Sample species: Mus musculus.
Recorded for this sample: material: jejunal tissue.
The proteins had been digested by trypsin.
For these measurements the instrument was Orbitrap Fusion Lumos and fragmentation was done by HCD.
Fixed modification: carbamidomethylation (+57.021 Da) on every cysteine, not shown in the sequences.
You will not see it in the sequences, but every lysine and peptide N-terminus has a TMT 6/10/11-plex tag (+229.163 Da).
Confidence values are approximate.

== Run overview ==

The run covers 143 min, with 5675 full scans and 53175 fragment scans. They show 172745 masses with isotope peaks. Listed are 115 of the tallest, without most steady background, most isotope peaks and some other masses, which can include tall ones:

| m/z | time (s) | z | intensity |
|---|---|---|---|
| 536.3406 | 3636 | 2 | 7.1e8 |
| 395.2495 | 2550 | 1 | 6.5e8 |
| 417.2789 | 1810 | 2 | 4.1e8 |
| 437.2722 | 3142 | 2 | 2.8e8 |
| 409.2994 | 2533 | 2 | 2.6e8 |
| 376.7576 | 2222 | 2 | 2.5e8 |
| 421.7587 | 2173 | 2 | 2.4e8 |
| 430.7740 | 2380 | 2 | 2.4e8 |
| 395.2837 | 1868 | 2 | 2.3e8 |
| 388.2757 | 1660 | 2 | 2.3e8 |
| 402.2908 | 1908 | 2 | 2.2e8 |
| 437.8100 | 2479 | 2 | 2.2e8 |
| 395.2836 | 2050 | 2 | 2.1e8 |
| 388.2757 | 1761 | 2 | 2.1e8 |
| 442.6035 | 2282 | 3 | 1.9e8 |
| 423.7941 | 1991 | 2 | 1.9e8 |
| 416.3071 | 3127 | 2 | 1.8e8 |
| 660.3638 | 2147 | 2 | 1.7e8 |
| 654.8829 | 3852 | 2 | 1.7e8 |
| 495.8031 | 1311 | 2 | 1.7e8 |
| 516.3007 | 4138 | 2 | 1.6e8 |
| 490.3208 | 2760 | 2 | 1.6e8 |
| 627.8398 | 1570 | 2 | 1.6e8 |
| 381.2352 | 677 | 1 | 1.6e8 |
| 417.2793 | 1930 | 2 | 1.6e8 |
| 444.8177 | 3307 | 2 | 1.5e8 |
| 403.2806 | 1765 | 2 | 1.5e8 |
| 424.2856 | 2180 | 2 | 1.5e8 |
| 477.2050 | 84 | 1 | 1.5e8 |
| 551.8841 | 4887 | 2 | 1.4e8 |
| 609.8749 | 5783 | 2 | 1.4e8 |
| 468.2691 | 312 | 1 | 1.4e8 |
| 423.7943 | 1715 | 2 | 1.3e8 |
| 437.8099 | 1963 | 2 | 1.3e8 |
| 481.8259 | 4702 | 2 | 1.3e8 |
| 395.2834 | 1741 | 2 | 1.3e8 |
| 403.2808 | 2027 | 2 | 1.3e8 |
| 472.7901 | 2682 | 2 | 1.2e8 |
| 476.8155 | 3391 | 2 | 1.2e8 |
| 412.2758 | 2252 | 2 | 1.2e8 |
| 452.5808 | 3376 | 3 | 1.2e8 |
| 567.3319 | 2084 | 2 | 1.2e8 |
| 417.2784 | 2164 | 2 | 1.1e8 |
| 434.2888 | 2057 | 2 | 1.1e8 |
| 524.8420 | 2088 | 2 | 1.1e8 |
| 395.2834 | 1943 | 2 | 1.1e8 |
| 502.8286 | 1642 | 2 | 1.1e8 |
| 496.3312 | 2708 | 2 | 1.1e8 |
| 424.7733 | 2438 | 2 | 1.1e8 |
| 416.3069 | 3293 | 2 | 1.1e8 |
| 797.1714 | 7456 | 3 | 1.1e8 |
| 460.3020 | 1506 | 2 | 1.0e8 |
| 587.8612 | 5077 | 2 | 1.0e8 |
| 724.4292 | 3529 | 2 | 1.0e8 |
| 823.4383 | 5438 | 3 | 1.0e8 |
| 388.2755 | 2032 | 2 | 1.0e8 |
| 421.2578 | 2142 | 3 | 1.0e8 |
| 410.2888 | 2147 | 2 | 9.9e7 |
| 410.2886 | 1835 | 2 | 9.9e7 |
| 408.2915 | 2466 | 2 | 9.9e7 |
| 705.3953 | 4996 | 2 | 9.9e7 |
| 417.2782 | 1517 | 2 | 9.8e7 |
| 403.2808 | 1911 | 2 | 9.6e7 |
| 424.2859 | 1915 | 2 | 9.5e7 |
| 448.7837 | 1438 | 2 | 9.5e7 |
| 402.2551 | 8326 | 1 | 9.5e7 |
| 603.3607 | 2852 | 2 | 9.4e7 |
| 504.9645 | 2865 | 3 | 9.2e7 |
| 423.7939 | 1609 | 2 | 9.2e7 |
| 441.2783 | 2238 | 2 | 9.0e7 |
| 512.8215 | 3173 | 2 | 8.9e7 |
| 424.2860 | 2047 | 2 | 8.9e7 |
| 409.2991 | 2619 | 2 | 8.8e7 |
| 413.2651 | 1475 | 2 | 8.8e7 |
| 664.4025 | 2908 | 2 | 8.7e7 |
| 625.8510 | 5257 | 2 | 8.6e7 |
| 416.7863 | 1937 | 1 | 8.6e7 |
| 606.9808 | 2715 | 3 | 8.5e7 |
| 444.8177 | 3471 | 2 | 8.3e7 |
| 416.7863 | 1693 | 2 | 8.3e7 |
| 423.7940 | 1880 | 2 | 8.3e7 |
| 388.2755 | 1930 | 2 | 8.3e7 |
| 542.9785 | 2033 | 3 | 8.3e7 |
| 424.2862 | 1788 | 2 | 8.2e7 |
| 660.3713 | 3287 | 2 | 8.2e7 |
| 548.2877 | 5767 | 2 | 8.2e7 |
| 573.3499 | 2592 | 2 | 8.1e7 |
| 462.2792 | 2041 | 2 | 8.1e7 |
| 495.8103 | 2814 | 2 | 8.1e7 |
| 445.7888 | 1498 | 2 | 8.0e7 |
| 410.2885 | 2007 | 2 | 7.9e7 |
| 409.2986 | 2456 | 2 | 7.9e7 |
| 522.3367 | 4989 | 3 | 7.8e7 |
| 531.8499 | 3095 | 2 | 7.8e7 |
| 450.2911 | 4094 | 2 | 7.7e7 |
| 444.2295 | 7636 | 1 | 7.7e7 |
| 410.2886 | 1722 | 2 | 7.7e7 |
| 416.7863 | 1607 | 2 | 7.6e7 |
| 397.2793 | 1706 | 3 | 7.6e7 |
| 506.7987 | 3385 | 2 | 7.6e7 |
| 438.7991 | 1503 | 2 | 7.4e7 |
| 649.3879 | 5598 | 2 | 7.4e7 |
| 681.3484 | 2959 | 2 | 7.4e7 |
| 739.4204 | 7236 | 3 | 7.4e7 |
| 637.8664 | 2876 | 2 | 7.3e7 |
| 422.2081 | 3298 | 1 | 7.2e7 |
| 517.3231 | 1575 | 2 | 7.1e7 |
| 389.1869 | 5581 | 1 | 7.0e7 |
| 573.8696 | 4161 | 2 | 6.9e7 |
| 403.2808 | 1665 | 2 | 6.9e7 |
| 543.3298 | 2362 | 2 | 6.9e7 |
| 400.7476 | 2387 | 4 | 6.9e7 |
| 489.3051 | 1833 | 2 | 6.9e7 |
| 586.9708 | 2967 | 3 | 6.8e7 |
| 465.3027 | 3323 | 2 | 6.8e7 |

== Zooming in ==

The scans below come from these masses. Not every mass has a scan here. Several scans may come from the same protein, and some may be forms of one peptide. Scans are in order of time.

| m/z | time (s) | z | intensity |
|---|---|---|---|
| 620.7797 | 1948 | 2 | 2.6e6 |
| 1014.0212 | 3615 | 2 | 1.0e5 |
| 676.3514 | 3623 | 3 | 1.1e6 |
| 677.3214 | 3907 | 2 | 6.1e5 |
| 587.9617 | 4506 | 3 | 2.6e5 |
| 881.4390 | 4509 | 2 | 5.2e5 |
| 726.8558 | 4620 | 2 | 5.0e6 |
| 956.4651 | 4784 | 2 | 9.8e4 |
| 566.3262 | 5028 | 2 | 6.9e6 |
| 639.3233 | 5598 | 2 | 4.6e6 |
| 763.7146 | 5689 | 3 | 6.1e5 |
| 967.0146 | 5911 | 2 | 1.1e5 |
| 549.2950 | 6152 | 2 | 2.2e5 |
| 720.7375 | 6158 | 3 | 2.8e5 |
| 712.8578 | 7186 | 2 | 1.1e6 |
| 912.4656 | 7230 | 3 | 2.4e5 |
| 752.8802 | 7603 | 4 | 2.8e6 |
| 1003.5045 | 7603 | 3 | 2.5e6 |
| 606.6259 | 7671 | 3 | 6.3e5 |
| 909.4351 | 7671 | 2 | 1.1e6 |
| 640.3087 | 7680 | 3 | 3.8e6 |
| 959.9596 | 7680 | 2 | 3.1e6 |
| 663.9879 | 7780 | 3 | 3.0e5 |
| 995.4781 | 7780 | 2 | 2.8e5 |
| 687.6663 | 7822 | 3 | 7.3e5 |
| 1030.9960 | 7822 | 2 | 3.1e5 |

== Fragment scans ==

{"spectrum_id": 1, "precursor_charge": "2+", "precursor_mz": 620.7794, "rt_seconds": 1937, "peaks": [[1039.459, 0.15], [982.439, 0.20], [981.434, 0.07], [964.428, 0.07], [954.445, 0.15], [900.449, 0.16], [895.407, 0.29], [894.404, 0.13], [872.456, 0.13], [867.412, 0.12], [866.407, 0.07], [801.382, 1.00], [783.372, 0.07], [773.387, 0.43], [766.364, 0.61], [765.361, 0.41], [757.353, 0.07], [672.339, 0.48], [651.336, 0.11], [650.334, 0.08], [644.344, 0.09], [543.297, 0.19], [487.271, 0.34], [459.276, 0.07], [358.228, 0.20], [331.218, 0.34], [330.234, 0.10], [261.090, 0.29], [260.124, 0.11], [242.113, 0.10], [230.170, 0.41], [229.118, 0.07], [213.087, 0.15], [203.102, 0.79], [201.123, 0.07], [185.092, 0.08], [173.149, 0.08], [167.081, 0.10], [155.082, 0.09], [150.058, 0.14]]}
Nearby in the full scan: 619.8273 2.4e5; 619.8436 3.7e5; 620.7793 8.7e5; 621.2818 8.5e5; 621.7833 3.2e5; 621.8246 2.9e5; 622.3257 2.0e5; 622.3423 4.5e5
Rank 1: QEYDESGPS (99%)
Peak labels: {"y_2": 203.102, "b_4": 765.361, "tag ion": 230.170, "b_2": 487.271, "b_1": 358.228, "b_5": 894.404, "y_3": 260.124, "y_3-H2O": 242.113, "a_1": 330.234, "y_2-H2O": 185.092, "b_3": 650.334, "b_6": 981.434, "a_5": 866.407, "a_2": 459.276}

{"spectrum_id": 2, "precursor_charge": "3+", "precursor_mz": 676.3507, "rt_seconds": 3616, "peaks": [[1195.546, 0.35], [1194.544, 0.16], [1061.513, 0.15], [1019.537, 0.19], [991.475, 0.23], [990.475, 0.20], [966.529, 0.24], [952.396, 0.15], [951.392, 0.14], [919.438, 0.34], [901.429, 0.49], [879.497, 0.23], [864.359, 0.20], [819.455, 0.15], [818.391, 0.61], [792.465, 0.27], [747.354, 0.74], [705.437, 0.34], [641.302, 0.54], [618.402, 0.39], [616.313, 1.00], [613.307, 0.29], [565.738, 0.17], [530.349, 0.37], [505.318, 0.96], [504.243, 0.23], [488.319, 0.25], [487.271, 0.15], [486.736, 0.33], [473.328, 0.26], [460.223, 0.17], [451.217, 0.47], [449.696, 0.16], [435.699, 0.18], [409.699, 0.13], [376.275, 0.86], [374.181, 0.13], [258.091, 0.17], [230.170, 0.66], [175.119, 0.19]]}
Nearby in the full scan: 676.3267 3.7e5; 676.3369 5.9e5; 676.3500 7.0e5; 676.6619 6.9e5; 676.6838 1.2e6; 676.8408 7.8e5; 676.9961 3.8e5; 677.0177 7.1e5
Rank 1: EQEMATAASSSSLEK (99%)
Peak labels: {"b_3": 616.313, "y_2": 505.318, "y_1": 376.275, "b_4": 747.354, "tag ion": 230.170, "b_5": 818.391, "b_6-H2O": 901.429, "y_3": 618.402, "y_4": 705.437, "b_6": 919.438, "y_5": 792.465, "y_7": 966.529, "y_6": 879.497, "b_7 13C": 991.475, "b_7": 990.475, "b_2": 487.271, "b_8": 1061.513}

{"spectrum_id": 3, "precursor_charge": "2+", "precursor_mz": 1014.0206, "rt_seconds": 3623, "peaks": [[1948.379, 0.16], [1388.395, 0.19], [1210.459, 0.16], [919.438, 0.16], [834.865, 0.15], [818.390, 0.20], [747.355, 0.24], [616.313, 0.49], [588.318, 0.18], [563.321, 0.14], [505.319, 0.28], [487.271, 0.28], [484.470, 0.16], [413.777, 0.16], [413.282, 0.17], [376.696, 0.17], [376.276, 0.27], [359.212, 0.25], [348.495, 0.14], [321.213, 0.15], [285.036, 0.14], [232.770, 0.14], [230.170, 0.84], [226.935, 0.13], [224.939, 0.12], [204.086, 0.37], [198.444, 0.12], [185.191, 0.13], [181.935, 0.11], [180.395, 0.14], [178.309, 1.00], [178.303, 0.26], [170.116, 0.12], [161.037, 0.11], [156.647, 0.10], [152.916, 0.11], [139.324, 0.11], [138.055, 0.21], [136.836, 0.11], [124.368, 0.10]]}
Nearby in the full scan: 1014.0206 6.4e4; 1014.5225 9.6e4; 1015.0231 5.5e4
The same neutral mass as scan 2, at another charge and at about the same time. Shared peaks include that scan's b_2, b_3, b_4, b_5, b_6, y_1 and y_2.
Rank 1: EQEMATAASSSSLEK (99%)
Peak labels: {"tag ion": 230.170, "b_3": 616.313, "b_2": 487.271, "y_2": 505.319, "y_1": 376.276, "b_1": 359.212, "b_4": 747.355, "b_5": 818.390, "a_3": 588.318, "b_6": 919.438}

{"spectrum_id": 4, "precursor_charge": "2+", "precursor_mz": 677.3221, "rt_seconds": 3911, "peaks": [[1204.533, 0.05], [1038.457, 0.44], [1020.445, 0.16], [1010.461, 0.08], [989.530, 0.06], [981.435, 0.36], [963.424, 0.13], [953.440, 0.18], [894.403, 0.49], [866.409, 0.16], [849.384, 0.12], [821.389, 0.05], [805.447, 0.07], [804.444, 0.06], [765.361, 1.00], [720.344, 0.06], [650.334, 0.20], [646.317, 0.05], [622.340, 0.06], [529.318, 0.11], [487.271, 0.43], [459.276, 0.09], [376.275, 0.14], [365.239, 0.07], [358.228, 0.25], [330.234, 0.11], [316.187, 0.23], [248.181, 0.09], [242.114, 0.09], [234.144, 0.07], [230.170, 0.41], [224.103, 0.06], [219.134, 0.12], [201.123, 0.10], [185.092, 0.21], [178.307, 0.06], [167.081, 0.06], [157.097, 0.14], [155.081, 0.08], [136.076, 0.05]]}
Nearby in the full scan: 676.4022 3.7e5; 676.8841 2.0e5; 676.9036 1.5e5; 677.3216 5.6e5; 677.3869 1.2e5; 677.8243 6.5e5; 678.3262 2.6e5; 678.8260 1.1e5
Against scan 1, the neutral mass is about 113.09 Da heavier. Recurring here: scan 1's b_1, b_2, b_3, b_4, b_5 and b_6. Shifted by that mass: scan 1's y_2 to 316.187 (y_3 here).
Rank 1: QEYDESGPSI (99%)
Peak labels: {"b_4": 765.361, "b_5": 894.403, "b_7": 1038.457, "b_2": 487.271, "tag ion": 230.170, "b_6": 981.435, "b_1": 358.228, "y_3": 316.187, "int PS": 185.092, "b_3": 650.334, "a_6": 953.440, "a_5": 866.409, "b_7-H2O": 1020.445, "int PS-CO": 157.097, "b_6-H2O": 963.424, "y_2": 219.134, "a_1": 330.234, "y_2-H2O": 201.123, "a_2": 459.276, "int SGP": 242.114, "a_7": 1010.461, "int GP": 155.081, "a_3": 622.340, "int SGP-H2O": 224.103, "int PS-H2O": 167.081, "b_9-H2O": 1204.533, "imm. Y": 136.076}

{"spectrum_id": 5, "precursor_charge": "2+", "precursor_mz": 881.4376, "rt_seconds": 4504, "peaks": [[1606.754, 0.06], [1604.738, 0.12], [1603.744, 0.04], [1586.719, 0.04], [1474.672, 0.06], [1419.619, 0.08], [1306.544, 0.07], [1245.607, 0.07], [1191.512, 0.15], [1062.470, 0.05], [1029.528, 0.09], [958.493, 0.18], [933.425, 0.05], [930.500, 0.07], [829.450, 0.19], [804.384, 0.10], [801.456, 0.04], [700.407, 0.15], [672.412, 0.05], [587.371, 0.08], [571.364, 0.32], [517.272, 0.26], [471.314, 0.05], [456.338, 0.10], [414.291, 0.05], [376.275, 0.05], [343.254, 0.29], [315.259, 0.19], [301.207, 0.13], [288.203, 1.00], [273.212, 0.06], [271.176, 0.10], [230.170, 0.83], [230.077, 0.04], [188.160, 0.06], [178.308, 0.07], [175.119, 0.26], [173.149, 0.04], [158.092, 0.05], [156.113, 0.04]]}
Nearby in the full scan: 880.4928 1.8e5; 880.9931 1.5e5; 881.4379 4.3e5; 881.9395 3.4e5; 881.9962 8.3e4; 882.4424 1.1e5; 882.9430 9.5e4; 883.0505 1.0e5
Rank 1: LLDEEEATDNDLR (99%)
Peak labels: {"y_2": 288.203, "tag ion": 230.170, "b_3": 571.364, "b_1": 343.254, "y_1": 175.119, "y_4": 517.272, "b_5": 829.450, "a_1": 315.259, "b_6": 958.493, "y_10": 1191.512, "b_4": 700.407, "y_7": 804.384, "b_2": 456.338, "y_2-NH3": 271.176, "b_7": 1029.528, "y_12": 1419.619, "a_6": 930.500, "b_9": 1245.607, "y_11": 1306.544, "b_11": 1474.672, "y_8": 933.425, "y_9": 1062.470, "a_4": 672.412, "y_1-NH3": 158.092, "int DN": 230.077, "a_5": 801.456}

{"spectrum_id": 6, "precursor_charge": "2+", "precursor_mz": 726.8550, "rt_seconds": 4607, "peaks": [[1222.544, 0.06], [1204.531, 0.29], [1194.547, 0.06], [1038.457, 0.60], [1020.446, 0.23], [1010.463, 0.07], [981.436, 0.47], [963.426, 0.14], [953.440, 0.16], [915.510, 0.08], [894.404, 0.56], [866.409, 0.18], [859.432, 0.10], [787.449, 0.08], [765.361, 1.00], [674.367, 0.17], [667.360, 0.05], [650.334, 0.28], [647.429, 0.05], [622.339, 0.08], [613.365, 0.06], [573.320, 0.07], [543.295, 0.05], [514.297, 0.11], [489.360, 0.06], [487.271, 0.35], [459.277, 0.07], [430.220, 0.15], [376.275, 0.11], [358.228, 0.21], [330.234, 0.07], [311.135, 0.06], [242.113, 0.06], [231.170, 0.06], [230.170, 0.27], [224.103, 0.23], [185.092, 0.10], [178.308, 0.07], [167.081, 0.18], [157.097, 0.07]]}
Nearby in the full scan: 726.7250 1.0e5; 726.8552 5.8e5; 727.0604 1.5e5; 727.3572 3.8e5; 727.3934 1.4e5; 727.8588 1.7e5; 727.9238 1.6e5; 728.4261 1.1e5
Compared with scan 4, this peptide measures about 99.07 Da heavier. Shared peaks include that scan's b_1, b_2, b_3, b_4, b_5, b_6 and b_7.
Rank 1: QEYDESGPSIV (99%)
Peak labels: {"b_4": 765.361, "b_7": 1038.457, "b_5": 894.404, "b_6": 981.436, "b_2": 487.271, "b_9-H2O": 1204.531, "b_3": 650.334, "tag ion": 230.170, "b_7-H2O": 1020.446, "int SGP-H2O": 224.103, "b_1": 358.228, "int PS-H2O": 167.081, "a_5": 866.409, "a_6": 953.440, "b_6-H2O": 963.426, "int PS": 185.092, "a_3": 622.339, "a_1": 330.234, "a_2": 459.277, "a_7": 1010.463, "int PS-CO": 157.097, "y_2": 231.170, "a_9": 1194.547, "int SGP": 242.113, "b_9": 1222.544}

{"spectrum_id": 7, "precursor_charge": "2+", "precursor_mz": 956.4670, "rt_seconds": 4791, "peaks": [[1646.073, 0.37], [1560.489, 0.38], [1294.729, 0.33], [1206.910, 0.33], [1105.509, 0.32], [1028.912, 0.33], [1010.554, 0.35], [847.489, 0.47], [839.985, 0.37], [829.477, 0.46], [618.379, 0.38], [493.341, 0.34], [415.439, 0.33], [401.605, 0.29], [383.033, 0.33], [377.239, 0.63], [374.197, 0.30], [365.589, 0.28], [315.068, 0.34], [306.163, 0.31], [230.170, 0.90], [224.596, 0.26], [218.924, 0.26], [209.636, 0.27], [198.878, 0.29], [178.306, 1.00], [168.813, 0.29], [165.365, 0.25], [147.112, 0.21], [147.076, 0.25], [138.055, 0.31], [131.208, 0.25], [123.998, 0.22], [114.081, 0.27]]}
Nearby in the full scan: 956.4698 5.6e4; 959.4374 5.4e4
Rank 1: FIQQTYPSGGEEQAQ (90%)
Peak labels: {"tag ion": 230.170, "b_1": 377.239, "b_5": 847.489, "b_5-H2O": 829.477, "b_3": 618.379, "b_6": 1010.554, "y_1": 147.076}

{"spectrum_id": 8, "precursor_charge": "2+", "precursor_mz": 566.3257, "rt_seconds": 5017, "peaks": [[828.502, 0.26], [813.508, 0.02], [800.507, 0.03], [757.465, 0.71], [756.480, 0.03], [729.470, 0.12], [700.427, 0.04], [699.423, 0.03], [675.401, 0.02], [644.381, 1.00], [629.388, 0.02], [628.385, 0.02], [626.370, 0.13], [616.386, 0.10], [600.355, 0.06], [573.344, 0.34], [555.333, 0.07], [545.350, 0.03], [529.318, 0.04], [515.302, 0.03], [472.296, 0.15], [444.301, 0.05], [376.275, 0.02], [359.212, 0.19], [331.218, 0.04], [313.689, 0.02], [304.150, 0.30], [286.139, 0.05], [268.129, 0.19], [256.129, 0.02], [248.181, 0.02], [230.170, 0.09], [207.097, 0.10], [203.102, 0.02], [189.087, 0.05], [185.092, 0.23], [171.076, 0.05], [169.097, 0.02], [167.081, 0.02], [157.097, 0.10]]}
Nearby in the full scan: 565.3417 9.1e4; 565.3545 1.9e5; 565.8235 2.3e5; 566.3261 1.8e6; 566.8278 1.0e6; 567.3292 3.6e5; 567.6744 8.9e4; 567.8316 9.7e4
Rank 1: EITALAPST (99%)
Peak labels: {"b_4": 644.381, "b_5": 757.465, "b_3": 573.344, "y_3": 304.150, "b_6": 828.502, "int PS": 185.092, "b_1": 359.212, "b_2": 472.296, "b_4-H2O": 626.370, "a_5": 729.470, "a_4": 616.386, "y_2": 207.097, "int PS-CO": 157.097, "tag ion": 230.170, "b_3-H2O": 555.333, "y_3-H2O": 286.139, "a_2": 444.301, "y_2-H2O": 189.087, "a_1": 331.218, "a_6": 800.507, "a_3": 545.350, "int AP": 169.097, "int PS-H2O": 167.081, "int APS": 256.129}

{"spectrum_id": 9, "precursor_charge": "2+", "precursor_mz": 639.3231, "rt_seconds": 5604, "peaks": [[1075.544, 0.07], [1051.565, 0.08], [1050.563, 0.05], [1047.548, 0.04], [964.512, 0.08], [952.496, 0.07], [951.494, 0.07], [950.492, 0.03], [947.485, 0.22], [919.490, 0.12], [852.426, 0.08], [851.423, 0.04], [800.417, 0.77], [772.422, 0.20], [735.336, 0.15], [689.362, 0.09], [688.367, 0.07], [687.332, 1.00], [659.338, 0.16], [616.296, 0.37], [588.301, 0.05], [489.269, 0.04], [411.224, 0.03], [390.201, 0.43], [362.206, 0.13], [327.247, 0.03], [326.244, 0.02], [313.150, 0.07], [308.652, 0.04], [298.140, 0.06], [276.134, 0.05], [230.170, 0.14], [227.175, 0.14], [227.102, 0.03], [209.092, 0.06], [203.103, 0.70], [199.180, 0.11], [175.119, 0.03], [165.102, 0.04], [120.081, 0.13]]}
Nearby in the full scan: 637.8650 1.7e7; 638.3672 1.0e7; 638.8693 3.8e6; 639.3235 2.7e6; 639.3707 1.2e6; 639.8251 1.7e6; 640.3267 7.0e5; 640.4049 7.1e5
Rank 1: CPEALFQPS (50%); CPEAIFQPS (50%)
Peak labels (first sequence): {"b_4": 687.332, "b_5": 800.417, "y_2": 203.103, "b_1": 390.201, "b_3": 616.296, "b_6": 947.485, "a_5": 772.422, "a_4": 659.338, "tag ion": 230.170, "a_1": 362.206, "imm. F": 120.081, "a_6": 919.490, "b_7": 1075.544, "y_3-H2O": 313.150, "int PEA": 298.140, "int PE-H2O": 209.092, "a_3": 588.301, "int FQ": 276.134, "a_7": 1047.548, "int PE": 227.102, "int PEAL": 411.224}

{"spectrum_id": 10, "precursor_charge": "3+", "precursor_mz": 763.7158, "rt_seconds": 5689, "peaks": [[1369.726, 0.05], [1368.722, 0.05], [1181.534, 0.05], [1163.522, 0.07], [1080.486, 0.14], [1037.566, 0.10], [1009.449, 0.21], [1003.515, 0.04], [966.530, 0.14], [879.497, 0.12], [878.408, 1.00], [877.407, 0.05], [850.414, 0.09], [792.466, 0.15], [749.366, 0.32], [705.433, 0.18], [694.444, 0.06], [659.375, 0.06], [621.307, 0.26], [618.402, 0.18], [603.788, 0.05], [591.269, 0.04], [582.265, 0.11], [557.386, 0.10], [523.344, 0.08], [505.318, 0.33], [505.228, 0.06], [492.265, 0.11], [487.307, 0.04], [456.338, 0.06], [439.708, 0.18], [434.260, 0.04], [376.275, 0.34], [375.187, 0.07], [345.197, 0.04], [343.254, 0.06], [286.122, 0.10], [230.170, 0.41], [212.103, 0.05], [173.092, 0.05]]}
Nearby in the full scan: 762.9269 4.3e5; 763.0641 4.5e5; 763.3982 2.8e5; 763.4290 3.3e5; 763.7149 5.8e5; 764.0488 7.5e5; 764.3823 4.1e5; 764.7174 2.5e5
Against scan 2, the neutral mass is about 262.10 Da heavier. The peaks in common include that scan's y_1, y_2, y_3, y_4, y_5, y_6 and y_7. Moved by the same mass: scan 2's b_2 to 749.366 (b_4 here), b_3 to 878.408 (b_5 here), b_4 to 1009.449 (b_6 here), b_5 to 1080.486 (b_7 here), b_6 to 1181.534 (b_8 here).
Rank 1: DFEQEMATAASSSSLEK (99%)
Peak labels: {"b_5": 878.408, "tag ion": 230.170, "y_1": 376.275, "y_2": 505.318, "b_4": 749.366, "b_3": 621.307, "b_6": 1009.449, "y_4": 705.433, "y_3": 618.402, "y_5": 792.466, "b_7": 1080.486, "y_7": 966.530, "y_6": 879.497, "b_2": 492.265, "y_8": 1037.566, "a_5": 850.414, "int SSSL": 375.187, "b_8-H2O": 1163.522, "int AT": 173.092, "b_8": 1181.534, "b_1": 345.197, "y_2-H2O": 487.307}

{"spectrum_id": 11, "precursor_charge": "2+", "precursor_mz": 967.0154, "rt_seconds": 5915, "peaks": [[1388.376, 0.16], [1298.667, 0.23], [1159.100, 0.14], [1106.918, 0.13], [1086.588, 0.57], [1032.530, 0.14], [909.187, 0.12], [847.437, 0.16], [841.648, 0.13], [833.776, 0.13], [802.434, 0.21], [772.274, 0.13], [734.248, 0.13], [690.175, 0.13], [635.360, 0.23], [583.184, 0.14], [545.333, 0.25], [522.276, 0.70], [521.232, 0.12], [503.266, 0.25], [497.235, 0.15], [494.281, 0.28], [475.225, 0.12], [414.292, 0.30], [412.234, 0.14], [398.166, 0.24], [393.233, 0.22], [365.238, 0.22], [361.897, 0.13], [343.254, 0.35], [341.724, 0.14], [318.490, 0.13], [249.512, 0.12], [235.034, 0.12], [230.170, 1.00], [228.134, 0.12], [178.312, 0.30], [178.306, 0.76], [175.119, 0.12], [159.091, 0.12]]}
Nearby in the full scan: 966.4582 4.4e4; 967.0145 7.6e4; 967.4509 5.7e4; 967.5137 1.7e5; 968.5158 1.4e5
Rank 1: YELPDGQVITIGNER (99%)
Peak labels: {"tag ion": 230.170, "b_2": 522.276, "y_10": 1086.588, "a_2": 494.281, "int PDGQ": 398.166, "y_12": 1298.667, "b_3": 635.360, "b_1": 393.233, "a_1": 365.238, "y_7": 802.434, "b_5": 847.437, "int PDGQV": 497.235, "y_1": 175.119, "y_4": 475.225}

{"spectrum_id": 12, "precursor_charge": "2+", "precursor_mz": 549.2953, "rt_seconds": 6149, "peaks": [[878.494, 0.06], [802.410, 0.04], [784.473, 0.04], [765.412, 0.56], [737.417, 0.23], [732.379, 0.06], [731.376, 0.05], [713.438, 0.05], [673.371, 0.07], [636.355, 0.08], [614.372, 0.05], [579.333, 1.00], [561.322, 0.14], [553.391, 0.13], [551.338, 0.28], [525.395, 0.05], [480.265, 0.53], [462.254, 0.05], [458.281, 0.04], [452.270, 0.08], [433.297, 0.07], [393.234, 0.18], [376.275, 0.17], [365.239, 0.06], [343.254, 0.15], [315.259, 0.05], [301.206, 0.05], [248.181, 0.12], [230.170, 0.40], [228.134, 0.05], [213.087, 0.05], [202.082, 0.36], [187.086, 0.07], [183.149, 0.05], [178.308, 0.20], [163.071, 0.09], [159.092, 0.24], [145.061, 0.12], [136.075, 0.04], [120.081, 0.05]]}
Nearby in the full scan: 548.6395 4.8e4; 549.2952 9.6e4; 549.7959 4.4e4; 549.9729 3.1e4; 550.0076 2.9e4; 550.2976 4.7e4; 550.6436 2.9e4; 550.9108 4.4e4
Rank 1: YSVWIGGS (99%)
Peak labels: {"b_3": 579.333, "b_4": 765.412, "b_2": 480.265, "tag ion": 230.170, "y_3-H2O": 202.082, "a_3": 551.338, "imm. W": 159.092, "a_4": 737.417, "b_1": 393.234, "b_3-H2O": 561.322, "y_2-H2O": 145.061, "y_2": 163.071, "a_2": 452.270, "b_5": 878.494, "a_1": 365.239, "int IGG": 228.134, "b_2-H2O": 462.254, "imm. Y": 136.075}

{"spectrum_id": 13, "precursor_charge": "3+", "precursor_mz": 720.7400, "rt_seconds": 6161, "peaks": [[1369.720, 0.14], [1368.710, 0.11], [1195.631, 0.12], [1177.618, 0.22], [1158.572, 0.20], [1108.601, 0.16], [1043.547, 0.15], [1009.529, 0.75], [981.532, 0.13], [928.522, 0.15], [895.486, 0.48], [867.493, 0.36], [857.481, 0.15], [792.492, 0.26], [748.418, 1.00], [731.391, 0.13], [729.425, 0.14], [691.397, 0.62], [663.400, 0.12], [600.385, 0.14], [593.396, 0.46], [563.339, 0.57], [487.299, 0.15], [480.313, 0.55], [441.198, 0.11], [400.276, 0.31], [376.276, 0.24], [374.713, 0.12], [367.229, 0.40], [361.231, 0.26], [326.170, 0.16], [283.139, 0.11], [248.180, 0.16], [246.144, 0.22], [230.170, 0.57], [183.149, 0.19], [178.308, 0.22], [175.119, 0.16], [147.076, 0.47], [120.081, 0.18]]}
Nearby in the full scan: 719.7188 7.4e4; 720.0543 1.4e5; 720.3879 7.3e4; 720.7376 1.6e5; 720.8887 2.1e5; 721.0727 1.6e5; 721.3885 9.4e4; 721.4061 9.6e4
Rank 1: HLLQAPLDDAQEILQAR (99%)
Peak labels: {"tag ion": 230.170, "b_2": 480.313, "b_3": 593.396, "b_1": 367.229, "b_5": 792.492, "b_4^2": 361.231, "y_10": 1158.572, "int PLD": 326.170, "y_1": 175.119, "y_9": 1043.547, "y_4": 487.299, "y_8": 928.522, "y_7": 857.481, "y_6": 729.425, "y_5": 600.385, "y_12 13C": 1369.720, "y_12": 1368.710, "int PLDD": 441.198}

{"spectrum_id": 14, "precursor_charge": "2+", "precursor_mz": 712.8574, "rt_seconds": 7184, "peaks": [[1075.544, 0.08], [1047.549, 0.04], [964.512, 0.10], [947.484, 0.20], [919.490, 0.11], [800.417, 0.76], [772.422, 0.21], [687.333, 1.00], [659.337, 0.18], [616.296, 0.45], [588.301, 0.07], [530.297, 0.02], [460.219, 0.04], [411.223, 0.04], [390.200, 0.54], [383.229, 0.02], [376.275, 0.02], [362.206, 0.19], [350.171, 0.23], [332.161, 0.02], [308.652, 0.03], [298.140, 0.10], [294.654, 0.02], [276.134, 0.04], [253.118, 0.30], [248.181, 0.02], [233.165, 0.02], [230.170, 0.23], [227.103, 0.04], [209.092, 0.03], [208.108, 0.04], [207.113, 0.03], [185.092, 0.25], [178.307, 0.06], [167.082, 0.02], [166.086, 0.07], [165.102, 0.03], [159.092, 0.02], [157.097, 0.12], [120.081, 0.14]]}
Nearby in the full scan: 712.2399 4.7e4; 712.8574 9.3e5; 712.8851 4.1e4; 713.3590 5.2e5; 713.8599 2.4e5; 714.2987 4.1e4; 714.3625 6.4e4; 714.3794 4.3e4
Rank 1: CPEALFQPSF (50%); CPEAIFQPSF (50%)
Peak labels (first sequence): {"b_4": 687.333, "b_5": 800.417, "b_1": 390.200, "b_3": 616.296, "y_2": 253.118, "int PS": 185.092, "y_3": 350.171, "tag ion": 230.170, "a_5": 772.422, "b_6": 947.484, "a_1": 362.206, "a_4": 659.337, "imm. F": 120.081, "int PS-CO": 157.097, "a_6": 919.490, "int PEA": 298.140, "b_7": 1075.544, "a_3": 588.301, "y_1": 166.086, "int PE": 227.103, "a_7": 1047.549, "y_4-H2O": 460.219, "int FQ": 276.134, "int PEAL": 411.223, "int PE-H2O": 209.092, "int PS-H2O": 167.082, "y_3-H2O": 332.161}

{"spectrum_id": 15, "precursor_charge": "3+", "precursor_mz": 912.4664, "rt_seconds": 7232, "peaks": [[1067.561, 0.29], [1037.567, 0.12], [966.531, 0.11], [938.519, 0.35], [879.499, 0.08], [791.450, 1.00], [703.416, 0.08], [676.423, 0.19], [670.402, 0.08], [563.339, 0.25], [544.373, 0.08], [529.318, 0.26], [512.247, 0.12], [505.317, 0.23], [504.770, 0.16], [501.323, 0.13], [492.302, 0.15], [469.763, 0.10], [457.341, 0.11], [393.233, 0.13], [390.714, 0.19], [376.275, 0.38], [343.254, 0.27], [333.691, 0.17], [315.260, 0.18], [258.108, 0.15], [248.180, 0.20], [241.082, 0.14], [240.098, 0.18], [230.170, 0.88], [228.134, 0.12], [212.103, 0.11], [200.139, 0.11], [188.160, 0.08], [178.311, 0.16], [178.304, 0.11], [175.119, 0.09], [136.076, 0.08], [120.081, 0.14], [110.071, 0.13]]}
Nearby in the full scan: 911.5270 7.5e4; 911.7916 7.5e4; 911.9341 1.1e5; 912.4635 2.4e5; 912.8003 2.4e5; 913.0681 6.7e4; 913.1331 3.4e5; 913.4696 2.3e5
Compared with scan 10, this peptide measures about 446.25 Da heavier. Recurring here: that scan's y_1, y_2, y_6, y_7 and y_8. Shifted by that mass: scan 10's b_1 to 791.450 (b_5 here), b_2 to 938.519 (b_6 here), b_3 to 1067.561 (b_7 here).
Rank 1: YVALDFEQEMATAASSSSLEK (99%)
Peak labels: {"b_5": 791.450, "tag ion": 230.170, "y_1": 376.275, "b_6": 938.519, "b_7": 1067.561, "b_3": 563.339, "y_2": 505.317, "b_4": 676.423, "int EQ-H2O": 240.098, "b_2": 492.302, "int EQ": 258.108, "imm. F": 120.081, "b_1": 393.233, "y_8": 1037.567, "y_7": 966.531, "imm. Y": 136.076, "y_6": 879.499}

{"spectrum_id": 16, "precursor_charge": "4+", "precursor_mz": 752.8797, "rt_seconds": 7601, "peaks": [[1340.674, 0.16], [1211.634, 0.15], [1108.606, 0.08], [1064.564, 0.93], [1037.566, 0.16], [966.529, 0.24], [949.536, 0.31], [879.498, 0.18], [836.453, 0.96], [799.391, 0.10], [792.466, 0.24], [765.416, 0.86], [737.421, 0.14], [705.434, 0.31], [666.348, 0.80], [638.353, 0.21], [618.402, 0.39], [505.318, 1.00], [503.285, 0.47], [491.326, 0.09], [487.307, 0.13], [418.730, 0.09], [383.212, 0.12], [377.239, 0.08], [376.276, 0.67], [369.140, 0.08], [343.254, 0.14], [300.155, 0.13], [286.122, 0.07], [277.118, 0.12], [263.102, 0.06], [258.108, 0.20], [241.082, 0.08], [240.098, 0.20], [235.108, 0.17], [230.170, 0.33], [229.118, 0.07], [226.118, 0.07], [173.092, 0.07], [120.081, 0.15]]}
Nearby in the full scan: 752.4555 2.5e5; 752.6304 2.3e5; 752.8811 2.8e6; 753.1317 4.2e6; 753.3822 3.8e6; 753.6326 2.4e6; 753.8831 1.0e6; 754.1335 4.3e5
Relative to scan 15, the neutral mass is about 273.11 Da heavier. Shared peaks include that scan's y_1, y_2, y_6, y_7 and y_8. Moved by the same mass: scan 15's b_1 to 666.348 (b_3 here), b_2 to 765.416 (b_4 here), b_3 to 836.453 (b_5 here), b_4 to 949.536 (b_6 here), b_5 to 1064.564 (b_7 here).
Rank 1: LCYVALDFEQEMATAASSSSLEK (99%)
Peak labels: {"y_2": 505.318, "b_5": 836.453, "b_7": 1064.564, "b_4": 765.416, "b_3": 666.348, "y_1": 376.276, "b_2": 503.285, "y_3": 618.402, "tag ion": 230.170, "b_6": 949.536, "y_4": 705.434, "y_5": 792.466, "y_7": 966.529, "a_3": 638.353, "int EQ": 258.108, "int EQ-H2O": 240.098, "y_6": 879.498, "int DF-CO": 235.108, "b_9": 1340.674, "y_8": 1037.566, "b_8": 1211.634, "imm. F": 120.081, "a_4": 737.421, "b_1": 343.254, "y_2-H2O": 487.307, "int ALD": 300.155, "int FE": 277.118, "y_9": 1108.606, "int AT": 173.092, "int LD": 229.118, "int DF": 263.102}

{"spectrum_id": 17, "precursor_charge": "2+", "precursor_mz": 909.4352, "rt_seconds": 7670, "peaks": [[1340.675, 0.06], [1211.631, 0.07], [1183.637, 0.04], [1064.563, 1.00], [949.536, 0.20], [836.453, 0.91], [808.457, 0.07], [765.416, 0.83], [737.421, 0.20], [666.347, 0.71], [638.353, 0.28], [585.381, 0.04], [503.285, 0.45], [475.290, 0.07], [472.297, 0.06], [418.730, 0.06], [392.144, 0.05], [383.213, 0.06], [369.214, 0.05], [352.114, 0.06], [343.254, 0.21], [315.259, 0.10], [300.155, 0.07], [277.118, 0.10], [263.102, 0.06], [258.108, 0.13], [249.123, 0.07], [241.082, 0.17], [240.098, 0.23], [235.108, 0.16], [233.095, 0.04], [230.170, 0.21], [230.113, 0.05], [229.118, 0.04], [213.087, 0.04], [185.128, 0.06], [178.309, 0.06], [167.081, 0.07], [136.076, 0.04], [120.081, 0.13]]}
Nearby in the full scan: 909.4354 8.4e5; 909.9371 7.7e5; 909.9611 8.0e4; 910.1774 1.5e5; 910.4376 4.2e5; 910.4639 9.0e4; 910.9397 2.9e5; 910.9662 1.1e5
Compared with scan 16, the neutral mass is about 1190.63 Da lighter. The peaks in common include that scan's b_2, b_3, b_4, b_5, b_6, b_7, b_8 and b_9.
Rank 1: LCYVALDFEQEMA (99%)
Peak labels: {"b_7": 1064.563, "b_5": 836.453, "b_4": 765.416, "b_3": 666.347, "b_2": 503.285, "a_3": 638.353, "int EQ-H2O": 240.098, "b_1": 343.254, "tag ion": 230.170, "b_6": 949.536, "a_4": 737.421, "int DF-CO": 235.108, "int EQ": 258.108, "imm. F": 120.081, "a_1": 315.259, "int FE": 277.118, "int FE-CO": 249.123, "b_8": 1211.631, "int ALD": 300.155, "a_5": 808.457, "a_2": 475.290, "b_9": 1340.675, "int DF": 263.102, "int AL": 185.128, "int DFE": 392.144, "int EQ-CO": 230.113, "a_8": 1183.637, "int LD": 229.118, "imm. Y": 136.076}

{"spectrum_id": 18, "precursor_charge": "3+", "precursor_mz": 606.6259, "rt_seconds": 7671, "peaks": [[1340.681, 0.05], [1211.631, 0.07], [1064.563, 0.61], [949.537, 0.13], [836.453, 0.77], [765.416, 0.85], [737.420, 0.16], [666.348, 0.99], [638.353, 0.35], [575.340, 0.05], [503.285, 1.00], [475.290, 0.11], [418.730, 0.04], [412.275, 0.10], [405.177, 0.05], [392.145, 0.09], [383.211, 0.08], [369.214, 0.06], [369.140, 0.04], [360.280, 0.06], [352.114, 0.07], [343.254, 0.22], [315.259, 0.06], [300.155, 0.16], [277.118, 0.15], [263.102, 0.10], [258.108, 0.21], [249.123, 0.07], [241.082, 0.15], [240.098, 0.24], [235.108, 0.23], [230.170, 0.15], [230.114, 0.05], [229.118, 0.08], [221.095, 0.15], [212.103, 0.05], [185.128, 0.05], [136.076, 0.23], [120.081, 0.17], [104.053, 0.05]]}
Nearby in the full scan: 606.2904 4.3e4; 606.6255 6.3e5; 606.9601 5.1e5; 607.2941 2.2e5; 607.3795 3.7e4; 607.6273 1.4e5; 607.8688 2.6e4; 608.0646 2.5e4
The same neutral mass as scan 17, at another charge and at about the same time. Shared peaks include scan 17's b_2, b_3, b_4, b_5, b_6, b_7, b_8 and b_9.
Rank 1: LCYVALDFEQEMA (99%)
Peak labels: {"b_2": 503.285, "b_3": 666.348, "b_4": 765.416, "b_5": 836.453, "b_7": 1064.563, "a_3": 638.353, "int EQ-H2O": 240.098, "imm. Y": 136.076, "int DF-CO": 235.108, "b_1": 343.254, "int EQ": 258.108, "imm. F": 120.081, "int ALD": 300.155, "a_4": 737.420, "y_2": 221.095, "tag ion": 230.170, "int FE": 277.118, "b_6": 949.537, "a_2": 475.290, "int DF": 263.102, "int DFE": 392.145, "int LD": 229.118, "b_8": 1211.631, "int FE-CO": 249.123, "a_1": 315.259, "int EQ-CO": 230.114, "b_9": 1340.681, "imm. M": 104.053, "int FEQ": 405.177, "int AL": 185.128}

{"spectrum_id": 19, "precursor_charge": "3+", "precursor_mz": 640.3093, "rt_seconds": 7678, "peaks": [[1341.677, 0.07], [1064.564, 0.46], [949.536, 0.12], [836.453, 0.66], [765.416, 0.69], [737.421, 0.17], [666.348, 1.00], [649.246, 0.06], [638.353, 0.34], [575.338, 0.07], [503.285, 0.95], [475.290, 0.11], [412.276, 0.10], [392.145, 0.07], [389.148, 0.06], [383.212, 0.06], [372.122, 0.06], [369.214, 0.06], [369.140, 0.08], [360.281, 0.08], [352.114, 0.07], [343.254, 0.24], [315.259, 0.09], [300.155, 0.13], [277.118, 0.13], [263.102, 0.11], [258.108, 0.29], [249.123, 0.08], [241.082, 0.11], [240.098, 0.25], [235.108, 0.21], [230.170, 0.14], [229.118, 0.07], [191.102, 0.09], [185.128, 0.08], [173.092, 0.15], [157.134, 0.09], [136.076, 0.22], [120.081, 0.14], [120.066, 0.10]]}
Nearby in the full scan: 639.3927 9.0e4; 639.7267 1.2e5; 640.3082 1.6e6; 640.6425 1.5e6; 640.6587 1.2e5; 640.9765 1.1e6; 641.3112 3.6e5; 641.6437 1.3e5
Against scan 18, this peptide measures about 101.05 Da heavier. The peaks in common include that scan's b_1, b_2, b_3, b_4, b_5, b_6 and b_7.
Rank 1: LCYVALDFEQEMAT (99%)
Peak labels: {"b_3": 666.348, "b_2": 503.285, "b_4": 765.416, "b_5": 836.453, "b_7": 1064.564, "a_3": 638.353, "int EQ": 258.108, "int EQ-H2O": 240.098, "b_1": 343.254, "imm. Y": 136.076, "int DF-CO": 235.108, "a_4": 737.421, "y_2-H2O": 173.092, "tag ion": 230.170, "imm. F": 120.081, "int FE": 277.118, "int ALD": 300.155, "b_6": 949.536, "a_2": 475.290, "int DF": 263.102, "y_1": 120.066, "y_2": 191.102, "a_1": 315.259, "int AL-CO": 157.134, "int AL": 185.128, "int FE-CO": 249.123, "int LD": 229.118, "int DFE": 392.145, "int QEM": 389.148}

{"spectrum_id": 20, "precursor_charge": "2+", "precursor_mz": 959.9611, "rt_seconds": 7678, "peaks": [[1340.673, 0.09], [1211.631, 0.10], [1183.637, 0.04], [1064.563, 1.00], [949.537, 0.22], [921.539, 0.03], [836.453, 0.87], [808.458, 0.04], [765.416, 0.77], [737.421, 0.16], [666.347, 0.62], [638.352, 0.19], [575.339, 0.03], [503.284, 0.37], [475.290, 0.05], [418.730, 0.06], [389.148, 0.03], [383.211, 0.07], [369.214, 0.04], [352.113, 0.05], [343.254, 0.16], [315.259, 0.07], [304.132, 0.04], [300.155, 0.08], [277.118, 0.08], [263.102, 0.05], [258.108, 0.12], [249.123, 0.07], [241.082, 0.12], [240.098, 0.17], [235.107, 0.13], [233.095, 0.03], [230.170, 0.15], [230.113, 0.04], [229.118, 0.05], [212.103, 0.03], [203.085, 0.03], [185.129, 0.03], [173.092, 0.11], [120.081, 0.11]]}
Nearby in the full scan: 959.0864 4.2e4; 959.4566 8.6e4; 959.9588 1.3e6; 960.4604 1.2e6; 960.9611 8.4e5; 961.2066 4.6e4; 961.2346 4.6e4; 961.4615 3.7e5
The same neutral mass as scan 19, in a different charge state and at about the same time. Recurring here: that scan's b_1, b_2, b_3, b_4, b_5, b_6 and b_7.
Rank 1: LCYVALDFEQEMAT (99%)
Peak labels: {"b_7": 1064.563, "b_5": 836.453, "b_4": 765.416, "b_3": 666.347, "b_2": 503.284, "b_6": 949.537, "a_3": 638.352, "int EQ-H2O": 240.098, "a_4": 737.421, "b_1": 343.254, "tag ion": 230.170, "int DF-CO": 235.107, "int EQ": 258.108, "imm. F": 120.081, "y_2-H2O": 173.092, "b_8": 1211.631, "b_9": 1340.673, "int ALD": 300.155, "int FE": 277.118, "a_1": 315.259, "int FE-CO": 249.123, "int DF": 263.102, "a_2": 475.290, "int LD": 229.118, "y_3-H2O": 304.132, "a_8": 1183.637, "a_5": 808.458, "int EQ-CO": 230.113, "int AL": 185.129, "a_6": 921.539, "int MA": 203.085, "int QEM": 389.148}

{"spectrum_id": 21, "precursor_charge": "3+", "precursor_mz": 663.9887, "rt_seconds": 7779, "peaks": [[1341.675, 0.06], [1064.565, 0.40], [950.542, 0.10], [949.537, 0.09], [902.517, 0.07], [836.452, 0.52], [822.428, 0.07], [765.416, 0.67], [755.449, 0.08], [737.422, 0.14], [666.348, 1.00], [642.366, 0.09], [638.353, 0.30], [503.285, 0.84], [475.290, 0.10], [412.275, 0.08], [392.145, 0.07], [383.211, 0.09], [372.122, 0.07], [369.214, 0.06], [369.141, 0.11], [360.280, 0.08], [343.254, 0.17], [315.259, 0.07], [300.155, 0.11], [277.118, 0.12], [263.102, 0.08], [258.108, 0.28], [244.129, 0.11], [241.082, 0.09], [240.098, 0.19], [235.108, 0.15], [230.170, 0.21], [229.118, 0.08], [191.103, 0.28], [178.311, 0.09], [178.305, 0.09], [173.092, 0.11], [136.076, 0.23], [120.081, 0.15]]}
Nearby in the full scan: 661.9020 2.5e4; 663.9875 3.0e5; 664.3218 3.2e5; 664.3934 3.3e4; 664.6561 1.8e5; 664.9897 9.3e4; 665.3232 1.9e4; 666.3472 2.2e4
Relative to scan 20, the neutral mass is about 71.04 Da heavier. The peaks in common include that scan's b_1, b_2, b_3, b_4, b_5, b_6 and b_7.
Rank 1: LCYVALDFEQEMATA (99%)
Peak labels: {"b_3": 666.348, "b_2": 503.285, "b_4": 765.416, "b_5": 836.452, "b_7": 1064.565, "a_3": 638.353, "y_2": 191.103, "int EQ": 258.108, "imm. Y": 136.076, "tag ion": 230.170, "int EQ-H2O": 240.098, "b_1": 343.254, "int DF-CO": 235.108, "imm. F": 120.081, "a_4": 737.422, "int FE": 277.118, "int ALD": 300.155, "y_3-H2O": 244.129, "y_2-H2O": 173.092, "b_6 13C": 950.542, "a_2": 475.290, "b_6": 949.537, "int DF": 263.102, "int LD": 229.118, "int DFE": 392.145, "a_1": 315.259}

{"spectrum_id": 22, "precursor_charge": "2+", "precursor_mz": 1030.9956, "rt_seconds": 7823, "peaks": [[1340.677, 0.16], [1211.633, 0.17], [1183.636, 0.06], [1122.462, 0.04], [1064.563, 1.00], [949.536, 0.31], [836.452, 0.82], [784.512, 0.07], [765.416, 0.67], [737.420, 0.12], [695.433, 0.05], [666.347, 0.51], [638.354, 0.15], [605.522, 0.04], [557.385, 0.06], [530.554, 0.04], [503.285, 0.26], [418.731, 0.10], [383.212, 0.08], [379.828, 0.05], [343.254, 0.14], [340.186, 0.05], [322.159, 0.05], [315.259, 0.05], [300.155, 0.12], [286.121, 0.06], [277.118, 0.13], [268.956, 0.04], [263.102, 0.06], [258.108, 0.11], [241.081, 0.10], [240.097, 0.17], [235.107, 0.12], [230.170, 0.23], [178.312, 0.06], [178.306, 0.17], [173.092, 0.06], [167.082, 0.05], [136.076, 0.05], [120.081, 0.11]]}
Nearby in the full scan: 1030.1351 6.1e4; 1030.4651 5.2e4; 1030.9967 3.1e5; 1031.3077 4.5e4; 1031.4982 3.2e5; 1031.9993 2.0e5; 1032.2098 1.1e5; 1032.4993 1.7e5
Compared with scan 21, this peptide measures about 71.03 Da heavier. Recurring here: that scan's b_1, b_2, b_3, b_4, b_5, b_6 and b_7.
Rank 1: LCYVALDFEQEMATAA (99%)
Peak labels: {"b_7": 1064.563, "b_5": 836.452, "b_4": 765.416, "b_3": 666.347, "b_6": 949.536, "b_2": 503.285, "tag ion": 230.170, "int EQ-H2O": 240.097, "b_8": 1211.633, "b_9": 1340.677, "a_3": 638.354, "b_1": 343.254, "int FE": 277.118, "int ALD": 300.155, "int DF-CO": 235.107, "a_4": 737.420, "imm. F": 120.081, "int EQ": 258.108, "int DF": 263.102, "a_8": 1183.636, "int AT": 173.092, "imm. Y": 136.076, "a_1": 315.259}

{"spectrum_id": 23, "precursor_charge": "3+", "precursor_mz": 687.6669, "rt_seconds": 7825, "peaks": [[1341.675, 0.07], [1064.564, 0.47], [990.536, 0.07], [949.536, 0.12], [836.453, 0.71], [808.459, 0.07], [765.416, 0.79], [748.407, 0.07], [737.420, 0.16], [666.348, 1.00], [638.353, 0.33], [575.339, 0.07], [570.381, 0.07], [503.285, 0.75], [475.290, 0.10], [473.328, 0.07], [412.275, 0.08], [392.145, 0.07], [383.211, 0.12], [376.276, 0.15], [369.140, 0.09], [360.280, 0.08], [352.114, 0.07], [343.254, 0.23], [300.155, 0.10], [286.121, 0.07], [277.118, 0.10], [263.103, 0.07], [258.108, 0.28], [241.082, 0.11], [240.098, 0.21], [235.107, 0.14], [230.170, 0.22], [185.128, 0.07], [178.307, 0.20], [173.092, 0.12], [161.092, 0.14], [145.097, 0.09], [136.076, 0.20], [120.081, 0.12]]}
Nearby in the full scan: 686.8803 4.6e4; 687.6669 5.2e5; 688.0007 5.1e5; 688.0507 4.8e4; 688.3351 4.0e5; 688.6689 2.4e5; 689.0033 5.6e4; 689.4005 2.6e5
The same neutral mass as scan 22, in a different charge state and at about the same time. Shared peaks include scan 22's b_1, b_2, b_3, b_4, b_5, b_6 and b_7.
Rank 1: LCYVALDFEQEMATAA (99%)
Peak labels: {"b_3": 666.348, "b_4": 765.416, "b_2": 503.285, "b_5": 836.453, "b_7": 1064.564, "a_3": 638.353, "int EQ": 258.108, "b_1": 343.254, "tag ion": 230.170, "int EQ-H2O": 240.098, "imm. Y": 136.076, "a_4": 737.420, "int DF-CO": 235.107, "y_2": 161.092, "b_6": 949.536, "int AT": 173.092, "imm. F": 120.081, "int FE": 277.118, "int ALD": 300.155, "a_2": 475.290, "int AT-CO": 145.097, "int DF": 263.103, "int DFE": 392.145, "a_5": 808.459, "int AL": 185.128}

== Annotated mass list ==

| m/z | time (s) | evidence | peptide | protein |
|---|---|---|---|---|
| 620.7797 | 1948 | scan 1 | QEYDESGPS | Actb (or a close relative) |
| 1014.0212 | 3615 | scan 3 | EQEMATAASSSSLEK | Actb (or a close relative) |
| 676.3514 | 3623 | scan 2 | EQEMATAASSSSLEK | Actb (or a close relative) |
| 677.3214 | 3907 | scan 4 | QEYDESGPSI | Actb (or a close relative) |
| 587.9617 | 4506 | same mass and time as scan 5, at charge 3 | LLDEEEATDNDLR | Pdcd6ip |
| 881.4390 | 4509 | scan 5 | LLDEEEATDNDLR | Pdcd6ip |
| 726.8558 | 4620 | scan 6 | QEYDESGPSIV | Actb (or a close relative) |
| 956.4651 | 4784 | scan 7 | FIQQTYPSGGEEQAQ | Pdcd6ip |
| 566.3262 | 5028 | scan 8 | EITALAPST | Actb (or a close relative) |
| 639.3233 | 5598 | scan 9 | CPEALFQPS (I or L uncertain) | Actb (or a close relative) |
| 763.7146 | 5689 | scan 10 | DFEQEMATAASSSSLEK | Actb (or a close relative) |
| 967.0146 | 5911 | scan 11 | YELPDGQVITIGNER | Actb (or a close relative) |
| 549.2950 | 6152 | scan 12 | YSVWIGGS | Actb (or a close relative) |
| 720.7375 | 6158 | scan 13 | HLLQAPLDDAQEILQAR | Sec23b |
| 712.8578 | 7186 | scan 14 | CPEALFQPSF (I or L uncertain) | Actb (or a close relative) |
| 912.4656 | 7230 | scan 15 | YVALDFEQEMATAASSSSLEK | Actb (or a close relative) |
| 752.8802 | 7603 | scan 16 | LCYVALDFEQEMATAASSSSLEK | Actb (or a close relative) |
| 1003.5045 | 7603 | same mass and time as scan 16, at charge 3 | LCYVALDFEQEMATAASSSSLEK | Actb (or a close relative) |
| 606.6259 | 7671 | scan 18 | LCYVALDFEQEMA | Actb (or a close relative) |
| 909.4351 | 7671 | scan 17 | LCYVALDFEQEMA | Actb (or a close relative) |
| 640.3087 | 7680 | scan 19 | LCYVALDFEQEMAT | Actb (or a close relative) |
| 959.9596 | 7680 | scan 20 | LCYVALDFEQEMAT | Actb (or a close relative) |
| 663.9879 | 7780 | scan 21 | LCYVALDFEQEMATA | Actb (or a close relative) |
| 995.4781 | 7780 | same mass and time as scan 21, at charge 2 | LCYVALDFEQEMATA | Actb (or a close relative) |
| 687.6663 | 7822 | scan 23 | LCYVALDFEQEMATAA | Actb (or a close relative) |
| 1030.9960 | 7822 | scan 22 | LCYVALDFEQEMATAA | Actb (or a close relative) |

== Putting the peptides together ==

- Scans 1, 2, 3, 4, 6, 8, 9, 10, 11, 12, 14, 15, 16, 17, 18, 19, 20, 21, 22 and 23: 16 peptides of Actin, cytoplasmic 1 (Actb, P60710). These scans cover residues 216-238, 240-254, 257-266, 316-324, 337-344 and 360-370 of its 375 residues. Each could also come from a close relative.
- Scans 5 and 7: 2 peptides of Programmed cell death 6-interacting protein (Pdcd6ip, Q9WU78). These scans cover residues 24-38 and 457-469 of its 869 residues.